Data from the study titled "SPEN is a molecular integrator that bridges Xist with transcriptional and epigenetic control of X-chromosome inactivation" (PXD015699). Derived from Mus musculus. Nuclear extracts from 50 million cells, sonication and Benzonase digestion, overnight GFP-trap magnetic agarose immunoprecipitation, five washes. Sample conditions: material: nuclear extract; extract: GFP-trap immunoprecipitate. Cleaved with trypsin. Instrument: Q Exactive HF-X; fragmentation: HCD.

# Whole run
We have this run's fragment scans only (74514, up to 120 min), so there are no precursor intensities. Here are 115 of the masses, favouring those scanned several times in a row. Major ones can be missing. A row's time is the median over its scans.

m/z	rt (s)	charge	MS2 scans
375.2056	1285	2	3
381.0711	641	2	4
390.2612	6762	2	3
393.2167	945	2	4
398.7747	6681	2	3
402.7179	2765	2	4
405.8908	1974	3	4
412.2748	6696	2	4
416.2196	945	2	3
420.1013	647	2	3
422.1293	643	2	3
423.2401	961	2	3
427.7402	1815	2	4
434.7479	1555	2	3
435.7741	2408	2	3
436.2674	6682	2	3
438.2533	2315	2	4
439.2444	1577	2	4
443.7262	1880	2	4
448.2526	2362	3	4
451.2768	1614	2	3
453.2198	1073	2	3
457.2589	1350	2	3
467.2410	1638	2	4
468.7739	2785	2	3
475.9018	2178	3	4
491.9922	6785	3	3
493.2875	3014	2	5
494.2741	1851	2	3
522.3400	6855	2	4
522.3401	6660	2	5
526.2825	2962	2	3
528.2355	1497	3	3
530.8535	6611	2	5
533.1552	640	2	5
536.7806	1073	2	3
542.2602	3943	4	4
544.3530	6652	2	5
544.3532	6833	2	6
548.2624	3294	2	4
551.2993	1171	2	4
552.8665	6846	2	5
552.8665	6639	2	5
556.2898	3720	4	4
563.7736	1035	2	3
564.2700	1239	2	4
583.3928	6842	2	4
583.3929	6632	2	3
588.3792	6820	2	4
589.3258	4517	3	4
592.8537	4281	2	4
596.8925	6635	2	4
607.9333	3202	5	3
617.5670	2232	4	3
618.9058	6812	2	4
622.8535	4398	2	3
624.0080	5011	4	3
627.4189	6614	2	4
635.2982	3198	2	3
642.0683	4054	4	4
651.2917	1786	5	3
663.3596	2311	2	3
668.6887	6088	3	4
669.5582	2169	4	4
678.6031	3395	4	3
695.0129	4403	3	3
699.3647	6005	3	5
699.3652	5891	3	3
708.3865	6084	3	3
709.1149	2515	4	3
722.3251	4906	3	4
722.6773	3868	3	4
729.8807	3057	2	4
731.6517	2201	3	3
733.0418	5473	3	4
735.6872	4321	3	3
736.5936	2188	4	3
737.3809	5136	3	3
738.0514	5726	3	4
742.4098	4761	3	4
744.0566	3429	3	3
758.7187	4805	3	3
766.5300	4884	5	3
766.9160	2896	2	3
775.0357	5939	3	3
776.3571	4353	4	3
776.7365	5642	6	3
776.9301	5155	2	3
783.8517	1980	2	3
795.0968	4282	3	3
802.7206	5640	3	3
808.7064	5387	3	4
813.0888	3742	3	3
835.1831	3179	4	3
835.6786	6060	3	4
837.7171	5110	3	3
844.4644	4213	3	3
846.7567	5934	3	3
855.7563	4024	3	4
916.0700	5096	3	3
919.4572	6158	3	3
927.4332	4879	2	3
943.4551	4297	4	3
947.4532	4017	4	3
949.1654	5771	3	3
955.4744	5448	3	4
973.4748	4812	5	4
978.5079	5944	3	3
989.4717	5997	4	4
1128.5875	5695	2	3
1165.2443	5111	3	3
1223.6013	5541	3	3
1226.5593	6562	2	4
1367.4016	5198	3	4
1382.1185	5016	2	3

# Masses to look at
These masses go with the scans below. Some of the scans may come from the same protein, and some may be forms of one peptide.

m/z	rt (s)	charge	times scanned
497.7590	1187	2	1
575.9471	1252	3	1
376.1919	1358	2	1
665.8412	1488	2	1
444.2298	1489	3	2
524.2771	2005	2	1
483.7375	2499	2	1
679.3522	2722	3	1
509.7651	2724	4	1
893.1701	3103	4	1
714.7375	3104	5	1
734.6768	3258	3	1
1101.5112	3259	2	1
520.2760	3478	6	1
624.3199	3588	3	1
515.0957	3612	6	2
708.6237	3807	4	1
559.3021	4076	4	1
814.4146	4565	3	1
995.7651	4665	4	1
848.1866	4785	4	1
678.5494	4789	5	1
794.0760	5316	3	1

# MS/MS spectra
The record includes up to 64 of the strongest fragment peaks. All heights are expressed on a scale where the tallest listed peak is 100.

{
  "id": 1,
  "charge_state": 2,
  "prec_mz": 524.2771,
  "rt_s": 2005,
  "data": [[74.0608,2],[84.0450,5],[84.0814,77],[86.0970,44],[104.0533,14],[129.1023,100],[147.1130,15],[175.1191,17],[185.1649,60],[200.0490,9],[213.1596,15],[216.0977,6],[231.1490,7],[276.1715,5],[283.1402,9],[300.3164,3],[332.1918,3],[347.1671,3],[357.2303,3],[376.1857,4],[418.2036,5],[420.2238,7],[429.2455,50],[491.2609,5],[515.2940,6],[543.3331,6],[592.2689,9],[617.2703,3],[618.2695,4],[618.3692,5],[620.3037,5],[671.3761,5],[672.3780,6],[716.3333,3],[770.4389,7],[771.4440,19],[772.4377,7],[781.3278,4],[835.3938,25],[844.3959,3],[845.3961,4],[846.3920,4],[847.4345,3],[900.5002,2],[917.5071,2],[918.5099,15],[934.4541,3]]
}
Leading candidate: LVSQEAWSK, 99%
Source protein: Ubiquitin carboxyl-terminal hydrolase 48 (Usp48, Q3V0C5)
Identified fragments: 147.1130: y1 | 420.2238: y3 | 491.2609: y4 | 620.3037: y5 | 835.3938: y7 | 418.2036: y7++ | 934.4541: y8 | 213.1596: b2 | 129.1023: y1-H2O | 185.1649: a2 | 84.0450: immonium E-H2O | 84.0814: immonium K-NH3 | 86.0970: immonium L/I

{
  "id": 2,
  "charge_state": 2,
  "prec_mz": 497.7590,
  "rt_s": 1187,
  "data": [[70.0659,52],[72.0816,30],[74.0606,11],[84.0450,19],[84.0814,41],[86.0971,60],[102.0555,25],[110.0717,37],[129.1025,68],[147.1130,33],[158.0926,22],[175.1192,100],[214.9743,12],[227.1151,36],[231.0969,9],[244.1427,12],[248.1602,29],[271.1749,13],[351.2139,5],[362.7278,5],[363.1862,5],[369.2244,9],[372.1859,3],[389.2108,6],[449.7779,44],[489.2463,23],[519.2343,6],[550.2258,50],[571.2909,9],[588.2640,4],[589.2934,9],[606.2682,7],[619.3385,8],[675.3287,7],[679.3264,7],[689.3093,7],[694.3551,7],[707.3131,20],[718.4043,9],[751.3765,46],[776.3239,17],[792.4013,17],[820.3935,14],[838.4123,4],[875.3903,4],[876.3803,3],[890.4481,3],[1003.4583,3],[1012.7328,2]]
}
Leading candidate: SRGSMSTLR, 99%
Source protein: Arginine-glutamic acid dipeptide repeats protein (Rere, Q80TZ9)
Identified fragments: 175.1192: y1 | 694.3551: y6 | 751.3765: y7 | 244.1427: b2 | 519.2343: b5 | 606.2682: b6 | 707.3131: b7 | 820.3935: b8 | 158.0926: y1-NH3 | 271.1749: y2-NH3 | 890.4481: y8-NH3 | 227.1151: b2-NH3 | 689.3093: b7-H2O | 792.4013: a8 | 489.2463: parent-NH3++ | 74.0606: immonium T | 86.0971: immonium L/I
Probably mixed in: RYDDPEVQKDTK, 3+, precursor 498.58. Ions: 147.1130: y1 | 248.1602: y2 | 363.1862: y3 | 550.2258: b4 | 619.3385: y5 | 718.4043: y6 | 776.3239: b6 | 875.3903: b7

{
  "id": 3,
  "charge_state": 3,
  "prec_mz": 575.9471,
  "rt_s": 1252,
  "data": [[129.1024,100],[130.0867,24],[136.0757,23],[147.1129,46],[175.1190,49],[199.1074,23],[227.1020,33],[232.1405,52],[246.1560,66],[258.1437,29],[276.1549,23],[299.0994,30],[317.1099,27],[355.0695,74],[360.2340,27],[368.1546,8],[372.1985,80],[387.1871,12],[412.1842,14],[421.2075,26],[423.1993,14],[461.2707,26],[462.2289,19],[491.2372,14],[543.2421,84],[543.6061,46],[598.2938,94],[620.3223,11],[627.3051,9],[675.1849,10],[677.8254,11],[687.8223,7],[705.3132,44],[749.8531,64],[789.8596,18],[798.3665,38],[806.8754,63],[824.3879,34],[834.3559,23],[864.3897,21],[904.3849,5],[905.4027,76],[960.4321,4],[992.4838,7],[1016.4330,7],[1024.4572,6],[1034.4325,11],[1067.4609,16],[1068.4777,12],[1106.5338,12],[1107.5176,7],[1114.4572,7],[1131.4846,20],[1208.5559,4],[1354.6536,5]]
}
Leading candidate: INGSTFNKDESKEEK, 99%
Source protein: Ubiquitin carboxyl-terminal hydrolase 48 (Usp48, Q3V0C5)
Identified fragments: 147.1129: y1 | 276.1549: y2 | 620.3223: y5 | 864.3897: y7 | 992.4838: y8 | 1106.5338: y9 | 627.3051: y10++ | 1354.6536: y11 | 677.8254: y11++ | 749.8531: y13++ | 806.8754: y14++ | 129.1024: y1-H2O | 130.0867: y1-NH3 | 258.1437: y2-H2O | 387.1871: y3-H2O | 798.3665: y14-NH3++ | 960.4321: b9-NH3

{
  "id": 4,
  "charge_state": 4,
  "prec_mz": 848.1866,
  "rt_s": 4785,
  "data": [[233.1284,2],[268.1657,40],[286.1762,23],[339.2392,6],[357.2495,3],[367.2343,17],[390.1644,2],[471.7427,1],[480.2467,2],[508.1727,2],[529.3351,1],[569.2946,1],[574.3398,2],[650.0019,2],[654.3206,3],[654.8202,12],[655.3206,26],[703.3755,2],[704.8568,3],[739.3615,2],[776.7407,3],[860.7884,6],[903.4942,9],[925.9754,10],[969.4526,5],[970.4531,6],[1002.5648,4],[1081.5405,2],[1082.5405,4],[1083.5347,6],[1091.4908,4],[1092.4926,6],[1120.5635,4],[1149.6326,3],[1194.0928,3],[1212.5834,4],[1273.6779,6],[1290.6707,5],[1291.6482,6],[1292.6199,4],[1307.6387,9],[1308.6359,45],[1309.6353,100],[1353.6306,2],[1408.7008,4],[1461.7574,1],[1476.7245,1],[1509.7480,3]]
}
Leading candidate: HEEVKELYQRLPAGAEPYEFVSLEWLQK with an M+1 precursor, 90%
Source protein: Ubiquitin carboxyl-terminal hydrolase 48 (Usp48, Q3V0C5)
Identified fragments: 574.3398: y4 | 703.3755: y5 | 903.4942: y7 | 1002.5648: y8 | 1149.6326: y9 | 925.9754: b16++ | 650.0019: b17+++ | 1120.5635: b19++ | 1194.0928: b20++ | 1081.5405: b27+++ | 1408.7008: b11-NH3 | 704.8568: b11-NH3++

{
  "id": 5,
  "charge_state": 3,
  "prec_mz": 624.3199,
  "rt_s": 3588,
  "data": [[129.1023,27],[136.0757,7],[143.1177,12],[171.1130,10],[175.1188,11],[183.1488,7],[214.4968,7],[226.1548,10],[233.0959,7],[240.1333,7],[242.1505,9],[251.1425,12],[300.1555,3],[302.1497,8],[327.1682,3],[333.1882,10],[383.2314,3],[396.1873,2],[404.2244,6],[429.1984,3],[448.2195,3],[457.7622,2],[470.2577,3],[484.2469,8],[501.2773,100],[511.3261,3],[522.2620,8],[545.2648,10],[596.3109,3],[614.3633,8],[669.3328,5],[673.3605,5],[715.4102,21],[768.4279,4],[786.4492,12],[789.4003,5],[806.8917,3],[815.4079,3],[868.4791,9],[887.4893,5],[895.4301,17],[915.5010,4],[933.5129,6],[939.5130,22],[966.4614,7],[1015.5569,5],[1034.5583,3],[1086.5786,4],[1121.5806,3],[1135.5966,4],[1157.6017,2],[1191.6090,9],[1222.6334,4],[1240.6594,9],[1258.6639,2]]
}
Leading candidate: LQQYFPKAPEFPSYR, 99%
Source protein: Ubiquitin carboxyl-terminal hydrolase 48 (Usp48, Q3V0C5)
Identified fragments: 175.1188: y1 | 522.2620: y4 | 669.3328: y5 | 895.4301: y7 | 448.2195: y7++ | 966.4614: y8 | 1191.6090: y10 | 596.3109: y10++ | 815.4079: y13++ | 242.1505: b2 | 806.8917: y13-NH3++ | 887.4893: b7-H2O | 136.0757: immonium Y
Probably mixed in: GLEEKPTIAFATIPAASR, 3+, precursor 624.68. Ions: 171.1130: b2 | 300.1555: b3 | 333.1882: y3 | 404.2244: y4 | 429.1984: b4 | 501.2773: y5 | 614.3633: y6 | 715.4102: y7 | 786.4492: y8 | 868.4791: b8 | 933.5129: y9 | 939.5130: b9 | 1086.5786: b10 | 1258.6639: b12

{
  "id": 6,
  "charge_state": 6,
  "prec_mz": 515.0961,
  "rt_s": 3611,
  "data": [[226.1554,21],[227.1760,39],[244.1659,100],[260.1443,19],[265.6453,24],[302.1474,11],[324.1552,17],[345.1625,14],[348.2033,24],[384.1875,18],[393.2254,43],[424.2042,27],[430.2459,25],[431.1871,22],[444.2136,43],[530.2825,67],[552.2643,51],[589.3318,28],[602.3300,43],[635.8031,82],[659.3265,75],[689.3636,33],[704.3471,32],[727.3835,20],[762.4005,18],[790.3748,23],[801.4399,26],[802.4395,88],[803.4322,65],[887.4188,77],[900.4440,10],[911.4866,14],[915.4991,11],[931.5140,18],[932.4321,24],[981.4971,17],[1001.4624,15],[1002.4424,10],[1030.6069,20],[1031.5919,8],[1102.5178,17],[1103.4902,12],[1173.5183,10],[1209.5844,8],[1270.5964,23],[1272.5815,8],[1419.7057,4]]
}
Leading candidate: MKPGFEVKPPELDPLHPATNPMEHFAR, 90%
Source protein: Arginine-glutamic acid dipeptide repeats protein (Rere, Q80TZ9)
Identified fragments: 393.2254: y3 | 530.2825: y4 | 265.6453: y4++ | 659.3265: y5 | 790.3748: y6 | 887.4188: y7 | 444.2136: y7++ | 1001.4624: y8 | 1102.5178: y9 | 1270.5964: y11 | 635.8031: y11++ | 424.2042: y11+++ | 260.1443: b2 | 302.1474: int PGF | 324.1552: int PPE | 348.2033: int PLH | 384.1875: int PATN | 430.2459: int KPGF | 552.2643: int PPELD

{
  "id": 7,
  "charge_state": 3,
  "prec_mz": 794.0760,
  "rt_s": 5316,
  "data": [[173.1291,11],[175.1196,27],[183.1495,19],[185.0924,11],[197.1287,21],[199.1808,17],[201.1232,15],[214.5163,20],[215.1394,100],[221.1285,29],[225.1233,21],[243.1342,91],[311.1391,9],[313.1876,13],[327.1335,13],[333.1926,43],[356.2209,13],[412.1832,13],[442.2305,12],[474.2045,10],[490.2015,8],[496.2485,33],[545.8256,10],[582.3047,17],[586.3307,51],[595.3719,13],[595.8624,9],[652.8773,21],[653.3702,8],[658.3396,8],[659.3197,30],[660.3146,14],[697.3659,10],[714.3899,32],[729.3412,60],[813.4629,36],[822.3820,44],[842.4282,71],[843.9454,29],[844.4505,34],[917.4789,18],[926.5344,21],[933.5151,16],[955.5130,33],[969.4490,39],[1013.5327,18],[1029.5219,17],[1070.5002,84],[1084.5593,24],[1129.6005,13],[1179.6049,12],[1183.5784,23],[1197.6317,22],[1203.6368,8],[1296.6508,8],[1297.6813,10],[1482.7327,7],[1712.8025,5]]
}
Leading candidate: ELLPSKETGELITFYYYWK, 99%
Source protein: Arginine-glutamic acid dipeptide repeats protein (Rere, Q80TZ9)
Identified fragments: 333.1926: y2 | 496.2485: y3 | 659.3197: y4 | 822.3820: y5 | 969.4490: y6 | 1070.5002: y7 | 1183.5784: y8 | 1296.6508: y9 | 1482.7327: y11 | 1712.8025: y13 | 243.1342: b2 | 356.2209: b3 | 955.5130: b9 | 1084.5593: b10 | 1197.6317: b11 | 225.1233: b2-H2O | 215.1394: a2 | 185.0924: int PS | 311.1391: int FY | 313.1876: int PSK | 327.1335: int YY | 442.2305: int PSKE | 474.2045: int FYY | 490.2015: int YYY

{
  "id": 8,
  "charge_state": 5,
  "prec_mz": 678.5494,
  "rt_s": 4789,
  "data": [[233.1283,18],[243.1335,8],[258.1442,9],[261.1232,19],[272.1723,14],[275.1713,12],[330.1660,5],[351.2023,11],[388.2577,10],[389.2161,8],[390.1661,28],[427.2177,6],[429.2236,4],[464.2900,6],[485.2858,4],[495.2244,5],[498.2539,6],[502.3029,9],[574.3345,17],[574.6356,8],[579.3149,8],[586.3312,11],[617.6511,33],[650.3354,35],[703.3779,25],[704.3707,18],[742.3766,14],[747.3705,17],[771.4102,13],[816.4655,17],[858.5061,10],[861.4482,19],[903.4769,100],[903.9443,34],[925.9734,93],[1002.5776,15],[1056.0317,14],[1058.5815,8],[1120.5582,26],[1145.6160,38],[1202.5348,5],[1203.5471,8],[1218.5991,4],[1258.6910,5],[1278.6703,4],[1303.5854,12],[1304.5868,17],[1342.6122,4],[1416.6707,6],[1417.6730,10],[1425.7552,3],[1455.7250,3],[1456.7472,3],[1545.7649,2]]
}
Leading candidate: HEEVKELYQRLPAGAEPYEFVSLEWLQK, 90%
Source protein: Ubiquitin carboxyl-terminal hydrolase 48 (Usp48, Q3V0C5)
Identified fragments: 275.1713: y2 | 388.2577: y3 | 574.3345: y4 | 703.3779: y5 | 816.4655: y6 | 903.4769: y7 | 1002.5776: y8 | 1278.6703: y10 | 495.2244: b4 | 1425.7552: b11 | 861.4482: b15++ | 574.6356: b15+++ | 925.9734: b16++ | 617.6511: b16+++ | 1056.0317: b18++ | 704.3707: b18+++ | 1120.5582: b19++ | 747.3705: b19+++ | 258.1442: y2-NH3 | 233.1283: int PY-CO | 243.1335: int EL | 261.1232: int PY | 330.1660: int SLE | 390.1661: int EPY
Probably mixed in: NLPYKITAEEMYDIFGK, 3+, precursor 678.01. Ions: 351.2023: y3 | 464.2900: y4 | 579.3149: y5 | 742.3766: y6 | 1202.5348: y10 | 1303.5854: y11 | 1416.6707: y12

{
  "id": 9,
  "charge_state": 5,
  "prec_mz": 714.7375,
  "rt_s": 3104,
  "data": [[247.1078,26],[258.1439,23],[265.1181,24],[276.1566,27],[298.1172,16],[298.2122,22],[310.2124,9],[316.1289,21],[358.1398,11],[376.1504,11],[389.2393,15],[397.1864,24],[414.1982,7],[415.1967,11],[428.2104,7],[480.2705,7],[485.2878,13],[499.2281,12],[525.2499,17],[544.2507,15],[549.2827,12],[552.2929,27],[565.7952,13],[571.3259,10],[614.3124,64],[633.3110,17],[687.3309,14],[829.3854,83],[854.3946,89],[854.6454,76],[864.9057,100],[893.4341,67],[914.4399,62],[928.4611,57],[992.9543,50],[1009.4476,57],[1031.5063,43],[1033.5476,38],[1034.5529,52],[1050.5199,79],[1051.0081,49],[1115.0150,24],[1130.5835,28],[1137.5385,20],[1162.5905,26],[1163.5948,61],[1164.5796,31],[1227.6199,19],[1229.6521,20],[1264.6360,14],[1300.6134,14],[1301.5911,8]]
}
Leading candidate: GVSAYSGHYIAHVKDPQSGEWYKFNDEDIEK, 90%
Source protein: Ubiquitin carboxyl-terminal hydrolase 48 (Usp48, Q3V0C5)
Identified fragments: 276.1566: y2 | 389.2393: y3 | 633.3110: y5 | 1009.4476: y8 | 1137.5385: y9 | 1300.6134: y10 | 992.9543: y16++ | 415.1967: b12+++ | 258.1439: y2-H2O

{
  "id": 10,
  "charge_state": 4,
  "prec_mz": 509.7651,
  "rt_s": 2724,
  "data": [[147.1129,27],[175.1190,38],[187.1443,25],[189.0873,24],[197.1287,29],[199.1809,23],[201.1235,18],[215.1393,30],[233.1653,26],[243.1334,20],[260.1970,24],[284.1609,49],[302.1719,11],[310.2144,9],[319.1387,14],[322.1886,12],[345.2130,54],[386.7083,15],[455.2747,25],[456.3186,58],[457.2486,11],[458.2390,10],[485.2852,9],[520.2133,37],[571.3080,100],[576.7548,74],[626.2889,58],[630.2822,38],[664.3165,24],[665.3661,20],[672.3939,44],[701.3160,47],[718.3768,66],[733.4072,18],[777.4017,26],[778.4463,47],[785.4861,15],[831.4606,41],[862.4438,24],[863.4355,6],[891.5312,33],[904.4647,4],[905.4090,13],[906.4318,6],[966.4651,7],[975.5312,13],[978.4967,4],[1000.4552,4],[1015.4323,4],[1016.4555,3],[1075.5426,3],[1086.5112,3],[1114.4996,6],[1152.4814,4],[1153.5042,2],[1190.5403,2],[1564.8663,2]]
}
Leading candidate: HNENDSGRELVITDPVIK, 90%
Source protein: Arginine-glutamic acid dipeptide repeats protein (Rere, Q80TZ9)
Identified fragments: 147.1129: y1 | 260.1970: y2 | 456.3186: y4 | 672.3939: y6 | 520.2133: b9++ | 576.7548: b10++ | 626.2889: b11++ | 310.2144: int PVI

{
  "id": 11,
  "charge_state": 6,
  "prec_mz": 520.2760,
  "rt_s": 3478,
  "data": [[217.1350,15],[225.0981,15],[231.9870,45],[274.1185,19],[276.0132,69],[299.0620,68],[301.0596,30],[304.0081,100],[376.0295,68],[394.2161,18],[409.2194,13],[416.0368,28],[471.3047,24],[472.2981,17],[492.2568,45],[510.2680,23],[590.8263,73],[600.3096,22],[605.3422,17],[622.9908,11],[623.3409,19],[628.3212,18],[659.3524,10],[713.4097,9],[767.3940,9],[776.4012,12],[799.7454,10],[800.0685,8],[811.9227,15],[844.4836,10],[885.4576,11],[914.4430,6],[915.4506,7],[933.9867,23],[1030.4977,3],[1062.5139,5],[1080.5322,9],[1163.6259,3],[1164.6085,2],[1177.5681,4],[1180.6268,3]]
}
Leading candidate: HSALTIPPAAGPHPFASFHPGLNPLERER, 90%
Source protein: Arginine-glutamic acid dipeptide repeats protein (Rere, Q80TZ9)
Identified fragments: 1180.6268: y10 | 590.8263: y10++ | 394.2161: y10+++ | 659.3524: y11++ | 776.4012: y13++ | 811.9227: y14++ | 885.4576: y15++ | 933.9867: y16++ | 622.9908: y16+++ | 767.3940: y21+++ | 799.7454: y22+++ | 225.0981: b2 | 409.2194: b4 | 510.2680: b5 | 1163.6259: y10-NH3 | 492.2568: b5-H2O | 605.3422: b6-H2O

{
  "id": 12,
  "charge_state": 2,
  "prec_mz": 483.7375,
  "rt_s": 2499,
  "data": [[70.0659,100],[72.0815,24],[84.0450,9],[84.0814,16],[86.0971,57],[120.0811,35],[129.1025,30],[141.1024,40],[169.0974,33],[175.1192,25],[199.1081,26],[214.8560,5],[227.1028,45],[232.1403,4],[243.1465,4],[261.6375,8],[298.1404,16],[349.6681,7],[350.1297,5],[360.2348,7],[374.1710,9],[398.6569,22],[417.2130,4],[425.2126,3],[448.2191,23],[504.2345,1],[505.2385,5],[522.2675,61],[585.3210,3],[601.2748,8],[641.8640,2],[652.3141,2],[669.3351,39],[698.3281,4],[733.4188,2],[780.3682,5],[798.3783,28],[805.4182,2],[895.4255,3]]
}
Compared with scan 5, the neutral mass is about 904.48 Da lighter. Shared peaks include scan 5's y1, y4, y5, y7 and y7++.
Leading candidate: APEFPSYR, 99%
Source protein: Ubiquitin carboxyl-terminal hydrolase 48 (Usp48, Q3V0C5)
Identified fragments: 175.1192: y1 | 425.2126: y3 | 522.2675: y4 | 261.6375: y4++ | 669.3351: y5 | 798.3783: y6 | 895.4255: y7 | 448.2191: y7++ | 169.0974: b2 | 298.1404: b3 | 505.2385: y4-NH3 | 652.3141: y5-NH3 | 780.3682: y6-H2O | 141.1024: a2 | 199.1081: int PE-CO | 227.1028: int PE | 374.1710: int PEF | 70.0659: immonium P | 84.0450: immonium E-H2O | 120.0811: immonium F

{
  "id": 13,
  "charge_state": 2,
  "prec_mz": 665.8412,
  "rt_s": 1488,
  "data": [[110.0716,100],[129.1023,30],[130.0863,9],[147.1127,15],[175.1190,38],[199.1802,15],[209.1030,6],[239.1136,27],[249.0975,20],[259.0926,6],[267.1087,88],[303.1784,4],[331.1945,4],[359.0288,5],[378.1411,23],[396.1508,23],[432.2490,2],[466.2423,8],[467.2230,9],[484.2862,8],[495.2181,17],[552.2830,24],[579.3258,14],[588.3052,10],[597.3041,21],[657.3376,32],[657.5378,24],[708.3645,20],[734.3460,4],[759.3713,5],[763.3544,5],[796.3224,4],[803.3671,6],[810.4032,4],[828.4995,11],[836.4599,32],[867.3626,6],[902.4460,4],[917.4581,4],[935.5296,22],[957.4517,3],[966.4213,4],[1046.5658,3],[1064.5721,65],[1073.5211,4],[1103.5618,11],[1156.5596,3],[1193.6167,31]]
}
Leading candidate: HEEVKELYQR, 99%
Source protein: Ubiquitin carboxyl-terminal hydrolase 48 (Usp48, Q3V0C5)
Identified fragments: 175.1190: y1 | 303.1784: y2 | 466.2423: y3 | 579.3258: y4 | 708.3645: y5 | 836.4599: y6 | 935.5296: y7 | 1064.5721: y8 | 1193.6167: y9 | 597.3041: y9++ | 267.1087: b2 | 396.1508: b3 | 495.2181: b4 | 1156.5596: b9 | 1046.5658: y8-H2O | 588.3052: y9-H2O++ | 249.0975: b2-H2O | 378.1411: b3-H2O | 734.3460: b6-H2O | 239.1136: a2 | 467.2230: a4 | 259.0926: int EE | 110.0716: immonium H

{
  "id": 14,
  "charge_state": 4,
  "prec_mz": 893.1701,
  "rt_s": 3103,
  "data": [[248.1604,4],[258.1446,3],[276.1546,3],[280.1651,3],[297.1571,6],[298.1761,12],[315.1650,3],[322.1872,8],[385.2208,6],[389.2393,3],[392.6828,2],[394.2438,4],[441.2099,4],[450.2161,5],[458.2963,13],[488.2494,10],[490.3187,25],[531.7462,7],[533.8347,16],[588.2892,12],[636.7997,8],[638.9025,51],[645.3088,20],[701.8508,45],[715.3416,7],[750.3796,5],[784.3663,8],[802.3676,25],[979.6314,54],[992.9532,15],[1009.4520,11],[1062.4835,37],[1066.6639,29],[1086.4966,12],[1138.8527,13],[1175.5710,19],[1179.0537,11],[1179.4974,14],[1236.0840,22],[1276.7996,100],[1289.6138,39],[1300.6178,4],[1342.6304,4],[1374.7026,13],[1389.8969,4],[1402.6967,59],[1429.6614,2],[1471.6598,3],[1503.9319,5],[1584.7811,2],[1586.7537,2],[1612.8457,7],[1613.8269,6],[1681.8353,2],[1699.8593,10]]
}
The same neutral mass as scan 9, at another charge and at about the same time. Recurring here: scan 9's y2, y3, y8, y10 and y16++.
Leading candidate: GVSAYSGHYIAHVKDPQSGEWYKFNDEDIEK, 60%
Source protein: Ubiquitin carboxyl-terminal hydrolase 48 (Usp48, Q3V0C5), if the peptide is right
Identified fragments: 276.1546: y2 | 389.2393: y3 | 1009.4520: y8 | 1300.6178: y10 | 992.9532: y16++ | 315.1650: b4 | 1342.6304: b13 | 258.1446: y2-H2O | 297.1571: b4-H2O
Probably mixed in: RLDSENSPYLNLPISPPAKKPLTK, 3+, precursor 893.50. Ions: 248.1604: y2 | 385.2208: b3 | 458.2963: y4 | 715.3416: b6 | 802.3676: b7 | 979.6314: y9 | 1062.4835: b9 | 1066.6639: y10 | 1175.5710: b10 | 1276.7996: y12 | 1289.6138: b11 | 1402.6967: b12 | 1503.9319: y14 | 1699.8593: b15

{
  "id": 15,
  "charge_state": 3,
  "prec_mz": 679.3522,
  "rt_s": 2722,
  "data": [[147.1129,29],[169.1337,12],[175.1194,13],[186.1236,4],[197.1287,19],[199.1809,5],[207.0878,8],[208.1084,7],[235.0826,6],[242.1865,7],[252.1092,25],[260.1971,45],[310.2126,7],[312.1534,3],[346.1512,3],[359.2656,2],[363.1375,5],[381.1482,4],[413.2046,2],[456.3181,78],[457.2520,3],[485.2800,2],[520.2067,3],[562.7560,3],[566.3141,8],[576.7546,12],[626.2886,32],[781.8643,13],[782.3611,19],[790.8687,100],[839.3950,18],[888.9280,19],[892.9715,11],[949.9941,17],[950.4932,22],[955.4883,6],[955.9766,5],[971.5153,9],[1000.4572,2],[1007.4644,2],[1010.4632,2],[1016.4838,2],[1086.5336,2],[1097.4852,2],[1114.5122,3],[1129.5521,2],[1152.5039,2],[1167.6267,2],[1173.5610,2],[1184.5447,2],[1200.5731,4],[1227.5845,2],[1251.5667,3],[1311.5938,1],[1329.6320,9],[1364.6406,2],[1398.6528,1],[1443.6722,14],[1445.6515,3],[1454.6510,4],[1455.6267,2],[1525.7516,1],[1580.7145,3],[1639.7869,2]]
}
The same neutral mass as scan 10, at another charge and at about the same time. Shared peaks include that scan's b10++, b11++, y1, y2 and y4.
Leading candidate: HNENDSGRELVITDPVIK, 99%
Source protein: Arginine-glutamic acid dipeptide repeats protein (Rere, Q80TZ9)
Identified fragments: 147.1129: y1 | 260.1971: y2 | 359.2656: y3 | 456.3181: y4 | 892.9715: y16++ | 949.9941: y17++ | 252.1092: b2 | 381.1482: b3 | 1152.5039: b10 | 576.7546: b10++ | 1251.5667: b11 | 626.2886: b11++ | 790.8687: b14++ | 839.3950: b15++ | 888.9280: b16++ | 242.1865: y2-H2O | 235.0826: b2-NH3 | 363.1375: b3-H2O | 781.8643: b14-H2O++ | 782.3611: b14-NH3++ | 169.1337: int PV-CO | 197.1287: int PV | 310.2126: int PVI | 312.1534: int DPV | 413.2046: int TDPV | 950.4932: y17++ M+1

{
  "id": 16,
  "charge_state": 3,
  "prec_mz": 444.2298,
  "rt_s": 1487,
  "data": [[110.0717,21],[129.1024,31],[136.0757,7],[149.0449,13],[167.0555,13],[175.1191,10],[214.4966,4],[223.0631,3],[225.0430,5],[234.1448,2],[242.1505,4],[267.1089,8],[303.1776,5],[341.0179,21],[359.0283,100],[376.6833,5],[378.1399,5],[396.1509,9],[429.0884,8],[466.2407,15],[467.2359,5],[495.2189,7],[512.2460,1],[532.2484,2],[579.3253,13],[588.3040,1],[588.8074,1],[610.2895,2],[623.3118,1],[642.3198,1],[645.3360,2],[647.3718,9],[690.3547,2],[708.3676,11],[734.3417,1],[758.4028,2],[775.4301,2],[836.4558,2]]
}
The same neutral mass as scan 13, in a different charge state and at about the same time. Recurring here: scan 13's b3, b4, y1, y2, y3, y4, y5 and y6.
Leading candidate: HEEVKELYQR, 99%
Source protein: Ubiquitin carboxyl-terminal hydrolase 48 (Usp48, Q3V0C5)
Identified fragments: 175.1191: y1 | 303.1776: y2 | 466.2407: y3 | 579.3253: y4 | 708.3676: y5 | 836.4558: y6 | 267.1089: b2 | 396.1509: b3 | 495.2189: b4 | 623.3118: b5 | 376.6833: b6++ | 690.3547: y5-H2O | 588.3040: y9-H2O++ | 378.1399: b3-H2O | 734.3417: b6-H2O | 110.0717: immonium H | 136.0757: immonium Y | 588.8074: y9-H2O++ M+1

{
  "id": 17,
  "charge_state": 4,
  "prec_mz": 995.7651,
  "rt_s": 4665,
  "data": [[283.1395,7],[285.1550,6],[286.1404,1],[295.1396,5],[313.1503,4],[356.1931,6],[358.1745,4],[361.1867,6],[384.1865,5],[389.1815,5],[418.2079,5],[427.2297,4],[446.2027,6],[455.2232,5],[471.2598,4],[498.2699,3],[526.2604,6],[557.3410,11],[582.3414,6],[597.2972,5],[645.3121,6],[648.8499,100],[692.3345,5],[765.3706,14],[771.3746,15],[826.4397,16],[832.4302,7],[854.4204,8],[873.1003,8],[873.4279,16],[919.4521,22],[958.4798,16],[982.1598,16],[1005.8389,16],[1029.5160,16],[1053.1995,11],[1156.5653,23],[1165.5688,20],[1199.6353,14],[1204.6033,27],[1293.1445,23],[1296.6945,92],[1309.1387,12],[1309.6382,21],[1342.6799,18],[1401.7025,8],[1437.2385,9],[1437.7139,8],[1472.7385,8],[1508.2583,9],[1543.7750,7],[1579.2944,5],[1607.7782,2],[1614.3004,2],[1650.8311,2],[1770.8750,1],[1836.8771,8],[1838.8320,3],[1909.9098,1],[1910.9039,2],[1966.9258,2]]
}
Leading candidate: LSDPQLSGPGHMRPSFEPPPTTIAAVPPYIGPDTPALR, 60%
Source protein: Arginine-glutamic acid dipeptide repeats protein (Rere, Q80TZ9), if the peptide is right
Identified fragments: 557.3410: y5 | 826.4397: y8 | 1199.6353: y11 | 1296.6945: y12 | 648.8499: y12++ | 854.4204: b16++ | 1836.8771: b17 | 645.3121: b18+++ | 1165.5688: b22++ | 1293.1445: b25++ | 1342.6799: b26++ | 1437.2385: y27-H2O++ | 1156.5653: b22-H2O++ | 358.1745: int PPY | 471.2598: int PPYI

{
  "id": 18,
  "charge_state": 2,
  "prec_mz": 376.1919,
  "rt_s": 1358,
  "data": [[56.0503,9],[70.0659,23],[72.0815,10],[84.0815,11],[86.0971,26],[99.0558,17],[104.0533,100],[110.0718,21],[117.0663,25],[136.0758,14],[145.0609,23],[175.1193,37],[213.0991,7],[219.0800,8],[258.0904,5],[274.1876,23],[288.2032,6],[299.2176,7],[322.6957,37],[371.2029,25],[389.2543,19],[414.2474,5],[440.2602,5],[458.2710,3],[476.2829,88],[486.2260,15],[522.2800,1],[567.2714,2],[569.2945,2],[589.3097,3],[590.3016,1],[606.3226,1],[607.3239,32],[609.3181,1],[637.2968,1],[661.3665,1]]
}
Leading candidate: GSMSTLR, 99%
Source protein: Arginine-glutamic acid dipeptide repeats protein (Rere, Q80TZ9)
Identified fragments: 175.1193: y1 | 288.2032: y2 | 389.2543: y3 | 476.2829: y4 | 607.3239: y5 | 145.0609: b2 | 458.2710: y4-H2O | 589.3097: y5-H2O | 590.3016: y5-NH3 | 258.0904: b3-H2O | 117.0663: a2 | 219.0800: int SM | 86.0971: immonium L/I | 104.0533: immonium M

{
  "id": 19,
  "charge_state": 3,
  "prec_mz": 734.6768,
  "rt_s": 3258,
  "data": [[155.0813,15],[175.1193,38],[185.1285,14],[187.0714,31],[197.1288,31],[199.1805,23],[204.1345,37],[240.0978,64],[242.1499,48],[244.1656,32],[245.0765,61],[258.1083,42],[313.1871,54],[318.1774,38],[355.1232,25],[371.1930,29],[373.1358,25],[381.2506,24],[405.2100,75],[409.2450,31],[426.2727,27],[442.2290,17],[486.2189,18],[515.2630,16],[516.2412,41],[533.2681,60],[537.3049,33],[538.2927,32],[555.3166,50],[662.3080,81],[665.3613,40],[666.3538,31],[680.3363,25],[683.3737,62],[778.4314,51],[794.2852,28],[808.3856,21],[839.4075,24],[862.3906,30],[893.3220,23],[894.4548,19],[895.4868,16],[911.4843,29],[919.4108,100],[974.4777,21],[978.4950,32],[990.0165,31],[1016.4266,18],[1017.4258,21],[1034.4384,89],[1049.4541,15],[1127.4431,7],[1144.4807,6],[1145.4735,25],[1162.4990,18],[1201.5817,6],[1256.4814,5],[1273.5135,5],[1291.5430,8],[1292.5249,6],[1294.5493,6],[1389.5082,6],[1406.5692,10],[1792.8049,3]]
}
Leading candidate: QLALEQLDEQDGEAEQSNGK, 99%
Source protein: Ubiquitin carboxyl-terminal hydrolase 48 (Usp48, Q3V0C5)
Identified fragments: 204.1345: y2 | 318.1774: y3 | 405.2100: y4 | 533.2681: y5 | 662.3080: y6 | 862.3906: y8 | 919.4108: y9 | 1034.4384: y10 | 1162.4990: y11 | 1291.5430: y12 | 1406.5692: y13 | 242.1499: b2 | 313.1871: b3 | 426.2727: b4 | 555.3166: b5 | 683.3737: b6 | 911.4843: b8 | 515.2630: y5-H2O | 516.2412: y5-NH3 | 1016.4266: y10-H2O | 1144.4807: y11-H2O | 1145.4735: y11-NH3 | 409.2450: b4-NH3 | 537.3049: b5-H2O | 538.2927: b5-NH3 | 665.3613: b6-H2O | 894.4548: b8-NH3 | 185.1285: int LA | 187.0714: int GE | 240.0978: int EQ-H2O | 245.0765: int DE | 258.1083: int EQ | 355.1232: int DEQ-H2O | 371.1930: int LEQ | 373.1358: int DEQ | 442.2290: int ALEQ | 486.2189: int EQLD | 1017.4258: y10-H2O M+1

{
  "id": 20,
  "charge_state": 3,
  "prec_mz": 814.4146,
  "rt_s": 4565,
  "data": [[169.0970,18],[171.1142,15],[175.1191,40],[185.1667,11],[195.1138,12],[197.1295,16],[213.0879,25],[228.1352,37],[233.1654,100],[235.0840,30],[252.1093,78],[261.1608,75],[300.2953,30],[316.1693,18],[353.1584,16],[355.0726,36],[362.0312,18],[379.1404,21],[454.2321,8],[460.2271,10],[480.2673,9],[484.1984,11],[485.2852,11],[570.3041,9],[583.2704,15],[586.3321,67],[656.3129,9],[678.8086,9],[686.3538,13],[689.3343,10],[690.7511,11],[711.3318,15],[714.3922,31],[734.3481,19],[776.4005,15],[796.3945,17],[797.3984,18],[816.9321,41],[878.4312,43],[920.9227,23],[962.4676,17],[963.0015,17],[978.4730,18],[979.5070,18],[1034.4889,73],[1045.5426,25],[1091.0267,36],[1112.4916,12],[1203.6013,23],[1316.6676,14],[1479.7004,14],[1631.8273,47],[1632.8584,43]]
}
Leading candidate: NHTMVQVPAFLQELVDRDNSK, 99%
Source protein: Ubiquitin carboxyl-terminal hydrolase 48 (Usp48, Q3V0C5)
Identified fragments: 734.3481: y6 | 1203.6013: y10 | 1316.6676: y11 | 1631.8273: y14 | 979.5070: y17++ | 776.4005: y20+++ | 252.1093: b2 | 353.1584: b3 | 484.1984: b4 | 583.2704: b5 | 711.3318: b6 | 454.2321: b8++ | 978.4730: b9 | 235.0840: b2-NH3 | 796.3945: b14-NH3++ | 316.1693: int PAF | 460.2271: int TMVQ | 686.3538: int PAFLQE

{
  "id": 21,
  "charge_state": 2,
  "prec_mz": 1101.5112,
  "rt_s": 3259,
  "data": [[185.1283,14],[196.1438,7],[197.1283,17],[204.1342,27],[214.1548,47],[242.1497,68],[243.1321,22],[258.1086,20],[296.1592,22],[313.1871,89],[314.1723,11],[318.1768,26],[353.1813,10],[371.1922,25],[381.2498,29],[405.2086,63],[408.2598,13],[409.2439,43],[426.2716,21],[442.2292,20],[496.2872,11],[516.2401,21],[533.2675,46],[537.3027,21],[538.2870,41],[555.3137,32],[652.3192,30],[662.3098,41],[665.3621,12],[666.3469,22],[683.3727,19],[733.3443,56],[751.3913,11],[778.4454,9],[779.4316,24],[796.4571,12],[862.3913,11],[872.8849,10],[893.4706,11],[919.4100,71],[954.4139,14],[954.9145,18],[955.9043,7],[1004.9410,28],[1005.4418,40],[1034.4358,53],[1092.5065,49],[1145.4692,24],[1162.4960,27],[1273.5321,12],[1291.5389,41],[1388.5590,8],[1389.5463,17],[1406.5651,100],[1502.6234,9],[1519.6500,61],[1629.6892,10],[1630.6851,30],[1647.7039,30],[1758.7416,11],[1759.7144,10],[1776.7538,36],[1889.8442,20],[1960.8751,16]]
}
Same neutral mass as scan 19, in a different charge state and at about the same time. Recurring here: that scan's y5, y6, y8, y9, y10, y11, y12 and y13.
Leading candidate: QLALEQLDEQDGEAEQSNGK, 99%
Source protein: Ubiquitin carboxyl-terminal hydrolase 48 (Usp48, Q3V0C5)
Identified fragments: 204.1342: y2 | 318.1768: y3 | 405.2086: y4 | 533.2675: y5 | 662.3098: y6 | 733.3443: y7 | 862.3913: y8 | 919.4100: y9 | 1034.4358: y10 | 1162.4960: y11 | 1291.5389: y12 | 1406.5651: y13 | 1519.6500: y14 | 1647.7039: y15 | 1776.7538: y16 | 1889.8442: y17 | 1960.8751: y18 | 242.1497: b2 | 313.1871: b3 | 426.2716: b4 | 555.3137: b5 | 683.3727: b6 | 796.4571: b7 | 516.2401: y5-NH3 | 1145.4692: y11-NH3 | 1273.5321: y12-H2O | 1388.5590: y13-H2O | 1389.5463: y13-NH3 | 1502.6234: y14-NH3 | 1629.6892: y15-H2O | 1630.6851: y15-NH3 | 1758.7416: y16-H2O | 1759.7144: y16-NH3 | 296.1592: b3-NH3 | 408.2598: b4-H2O | 409.2439: b4-NH3 | 537.3027: b5-H2O | 538.2870: b5-NH3 | 665.3621: b6-H2O | 666.3469: b6-NH3 | 778.4454: b7-H2O | 779.4316: b7-NH3 | 893.4706: b8-H2O | 214.1548: a2 | 1092.5065: parent-H2O++ | 185.1283: int LA | 243.1321: int LE | 258.1086: int EQ | 314.1723: int ALE | 353.1813: int LEQ-H2O | 371.1922: int LEQ | 442.2292: int ALEQ

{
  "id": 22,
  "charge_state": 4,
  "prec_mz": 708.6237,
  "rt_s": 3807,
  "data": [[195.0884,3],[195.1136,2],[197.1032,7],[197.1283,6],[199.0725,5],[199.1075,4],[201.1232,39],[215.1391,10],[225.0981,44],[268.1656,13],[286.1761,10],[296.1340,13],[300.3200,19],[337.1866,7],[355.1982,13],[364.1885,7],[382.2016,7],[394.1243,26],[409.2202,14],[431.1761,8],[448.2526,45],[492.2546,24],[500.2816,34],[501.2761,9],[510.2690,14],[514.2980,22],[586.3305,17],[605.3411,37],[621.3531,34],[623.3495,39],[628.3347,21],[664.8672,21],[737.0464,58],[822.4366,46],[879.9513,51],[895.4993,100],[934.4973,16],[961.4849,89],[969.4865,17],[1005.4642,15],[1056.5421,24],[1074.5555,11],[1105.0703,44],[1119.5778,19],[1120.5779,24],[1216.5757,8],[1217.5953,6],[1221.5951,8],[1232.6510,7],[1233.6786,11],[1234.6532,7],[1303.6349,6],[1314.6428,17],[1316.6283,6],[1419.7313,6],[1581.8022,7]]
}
Relative to scan 11, this peptide measures about 285.15 Da lighter. Shared peaks include that scan's b2, b4 and b5. Moved by the same mass, divided by the ion's charge: that scan's y10 to 895.4993 (y8 here), y10++ to 448.2526 (y8++ here).
Leading candidate: HSALTIPPAAGPHPFASFHPGLNPLER, 90%
Source protein: Arginine-glutamic acid dipeptide repeats protein (Rere, Q80TZ9)
Identified fragments: 514.2980: y4 | 628.3347: y5 | 895.4993: y8 | 448.2526: y8++ | 1581.8022: y14 | 1056.5421: y20++ | 1105.0703: y21++ | 737.0464: y21+++ | 225.0981: b2 | 296.1340: b3 | 409.2202: b4 | 510.2690: b5 | 623.3495: b6 | 492.2546: b5-H2O | 605.3411: b6-H2O | 1232.6510: b13-H2O | 197.1032: a2 | 195.1136: int PP | 197.1283: int LT-H2O | 215.1391: int LT | 268.1656: int PGL | 286.1761: int ALT | 337.1866: int PPAA

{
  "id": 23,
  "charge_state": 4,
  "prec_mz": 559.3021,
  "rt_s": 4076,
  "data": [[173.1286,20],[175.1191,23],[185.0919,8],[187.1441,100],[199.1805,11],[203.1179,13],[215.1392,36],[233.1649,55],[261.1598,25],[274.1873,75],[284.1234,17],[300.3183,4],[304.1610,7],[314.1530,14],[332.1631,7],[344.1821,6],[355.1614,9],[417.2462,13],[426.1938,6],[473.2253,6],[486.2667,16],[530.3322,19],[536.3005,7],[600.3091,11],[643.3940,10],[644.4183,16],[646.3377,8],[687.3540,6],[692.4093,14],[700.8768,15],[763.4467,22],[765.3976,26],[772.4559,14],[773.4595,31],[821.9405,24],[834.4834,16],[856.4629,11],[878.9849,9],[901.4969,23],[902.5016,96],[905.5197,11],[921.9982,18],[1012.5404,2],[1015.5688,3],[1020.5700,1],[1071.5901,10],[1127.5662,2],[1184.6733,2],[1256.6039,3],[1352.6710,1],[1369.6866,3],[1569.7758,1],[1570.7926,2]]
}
Leading candidate: LFMSLLEDTLSKQKNPDVR, 99%
Source protein: Ubiquitin carboxyl-terminal hydrolase 48 (Usp48, Q3V0C5)
Identified fragments: 175.1191: y1 | 274.1873: y2 | 486.2667: y4 | 600.3091: y5 | 856.4629: y7 | 1071.5901: y9 | 536.3005: y9++ | 1184.6733: y10 | 700.8768: y12++ | 765.3976: y13++ | 821.9405: y14++ | 921.9982: y16++ | 261.1598: b2 | 233.1649: a2 | 314.1530: int MSL-H2O | 332.1631: int MSL
Probably mixed in: TLEEILLER, 2+, precursor 558.32. Ions: 215.1392: b2 | 304.1610: y2 | 344.1821: b3 | 417.2462: y3 | 473.2253: b4 | 530.3322: y4 | 772.4559: y6 | 901.4969: y7

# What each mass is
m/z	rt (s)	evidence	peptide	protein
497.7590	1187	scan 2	SRGSMSTLR	Rere
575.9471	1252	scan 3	INGSTFNKDESKEEK	Usp48
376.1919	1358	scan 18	GSMSTLR	Rere
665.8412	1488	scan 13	HEEVKELYQR	Usp48
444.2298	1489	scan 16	HEEVKELYQR	Usp48
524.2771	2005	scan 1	LVSQEAWSK	Usp48
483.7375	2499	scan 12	APEFPSYR	Usp48
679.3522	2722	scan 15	HNENDSGRELVITDPVIK	Rere
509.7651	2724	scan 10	HNENDSGRELVITDPVIK	Rere
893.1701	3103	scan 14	GVSAYSGHYIAHVKDPQSGEWYKFNDEDIEK (uncertain)	Usp48, if the peptide is right
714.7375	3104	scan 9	GVSAYSGHYIAHVKDPQSGEWYKFNDEDIEK	Usp48
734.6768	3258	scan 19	QLALEQLDEQDGEAEQSNGK	Usp48
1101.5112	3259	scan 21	QLALEQLDEQDGEAEQSNGK	Usp48
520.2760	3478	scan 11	HSALTIPPAAGPHPFASFHPGLNPLERER	Rere
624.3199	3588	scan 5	LQQYFPKAPEFPSYR	Usp48
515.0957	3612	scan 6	MKPGFEVKPPELDPLHPATNPMEHFAR	Rere
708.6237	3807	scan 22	HSALTIPPAAGPHPFASFHPGLNPLER	Rere
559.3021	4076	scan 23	LFMSLLEDTLSKQKNPDVR	Usp48
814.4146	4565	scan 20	NHTMVQVPAFLQELVDRDNSK	Usp48
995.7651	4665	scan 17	LSDPQLSGPGHMRPSFEPPPTTIAAVPPYIGPDTPALR (uncertain)	Rere, if the peptide is right
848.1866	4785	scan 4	HEEVKELYQRLPAGAEPYEFVSLEWLQK with an M+1 precursor	Usp48
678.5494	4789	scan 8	HEEVKELYQRLPAGAEPYEFVSLEWLQK	Usp48
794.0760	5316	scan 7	ELLPSKETGELITFYYYWK	Rere

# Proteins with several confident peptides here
- Scans 1, 3, 4, 5, 8, 9, 12, 13, 16, 19, 20, 21 and 23: 10 peptides of Ubiquitin carboxyl-terminal hydrolase 48 (Usp48, Q3V0C5). These scans cover residues 188-206, 346-376, 425-445, 468-495, 602-636 and 665-688 of its 1052 residues. Scan 14 may belong here too.
- Scans 2, 6, 7, 10, 11, 15, 18 and 22: 7 peptides of Arginine-glutamic acid dipeptide repeats protein (Rere, Q80TZ9). These scans cover residues 206-223, 421-439, 577-585 and 1315-1370 of its 1558 residues. Scan 17 may belong here too.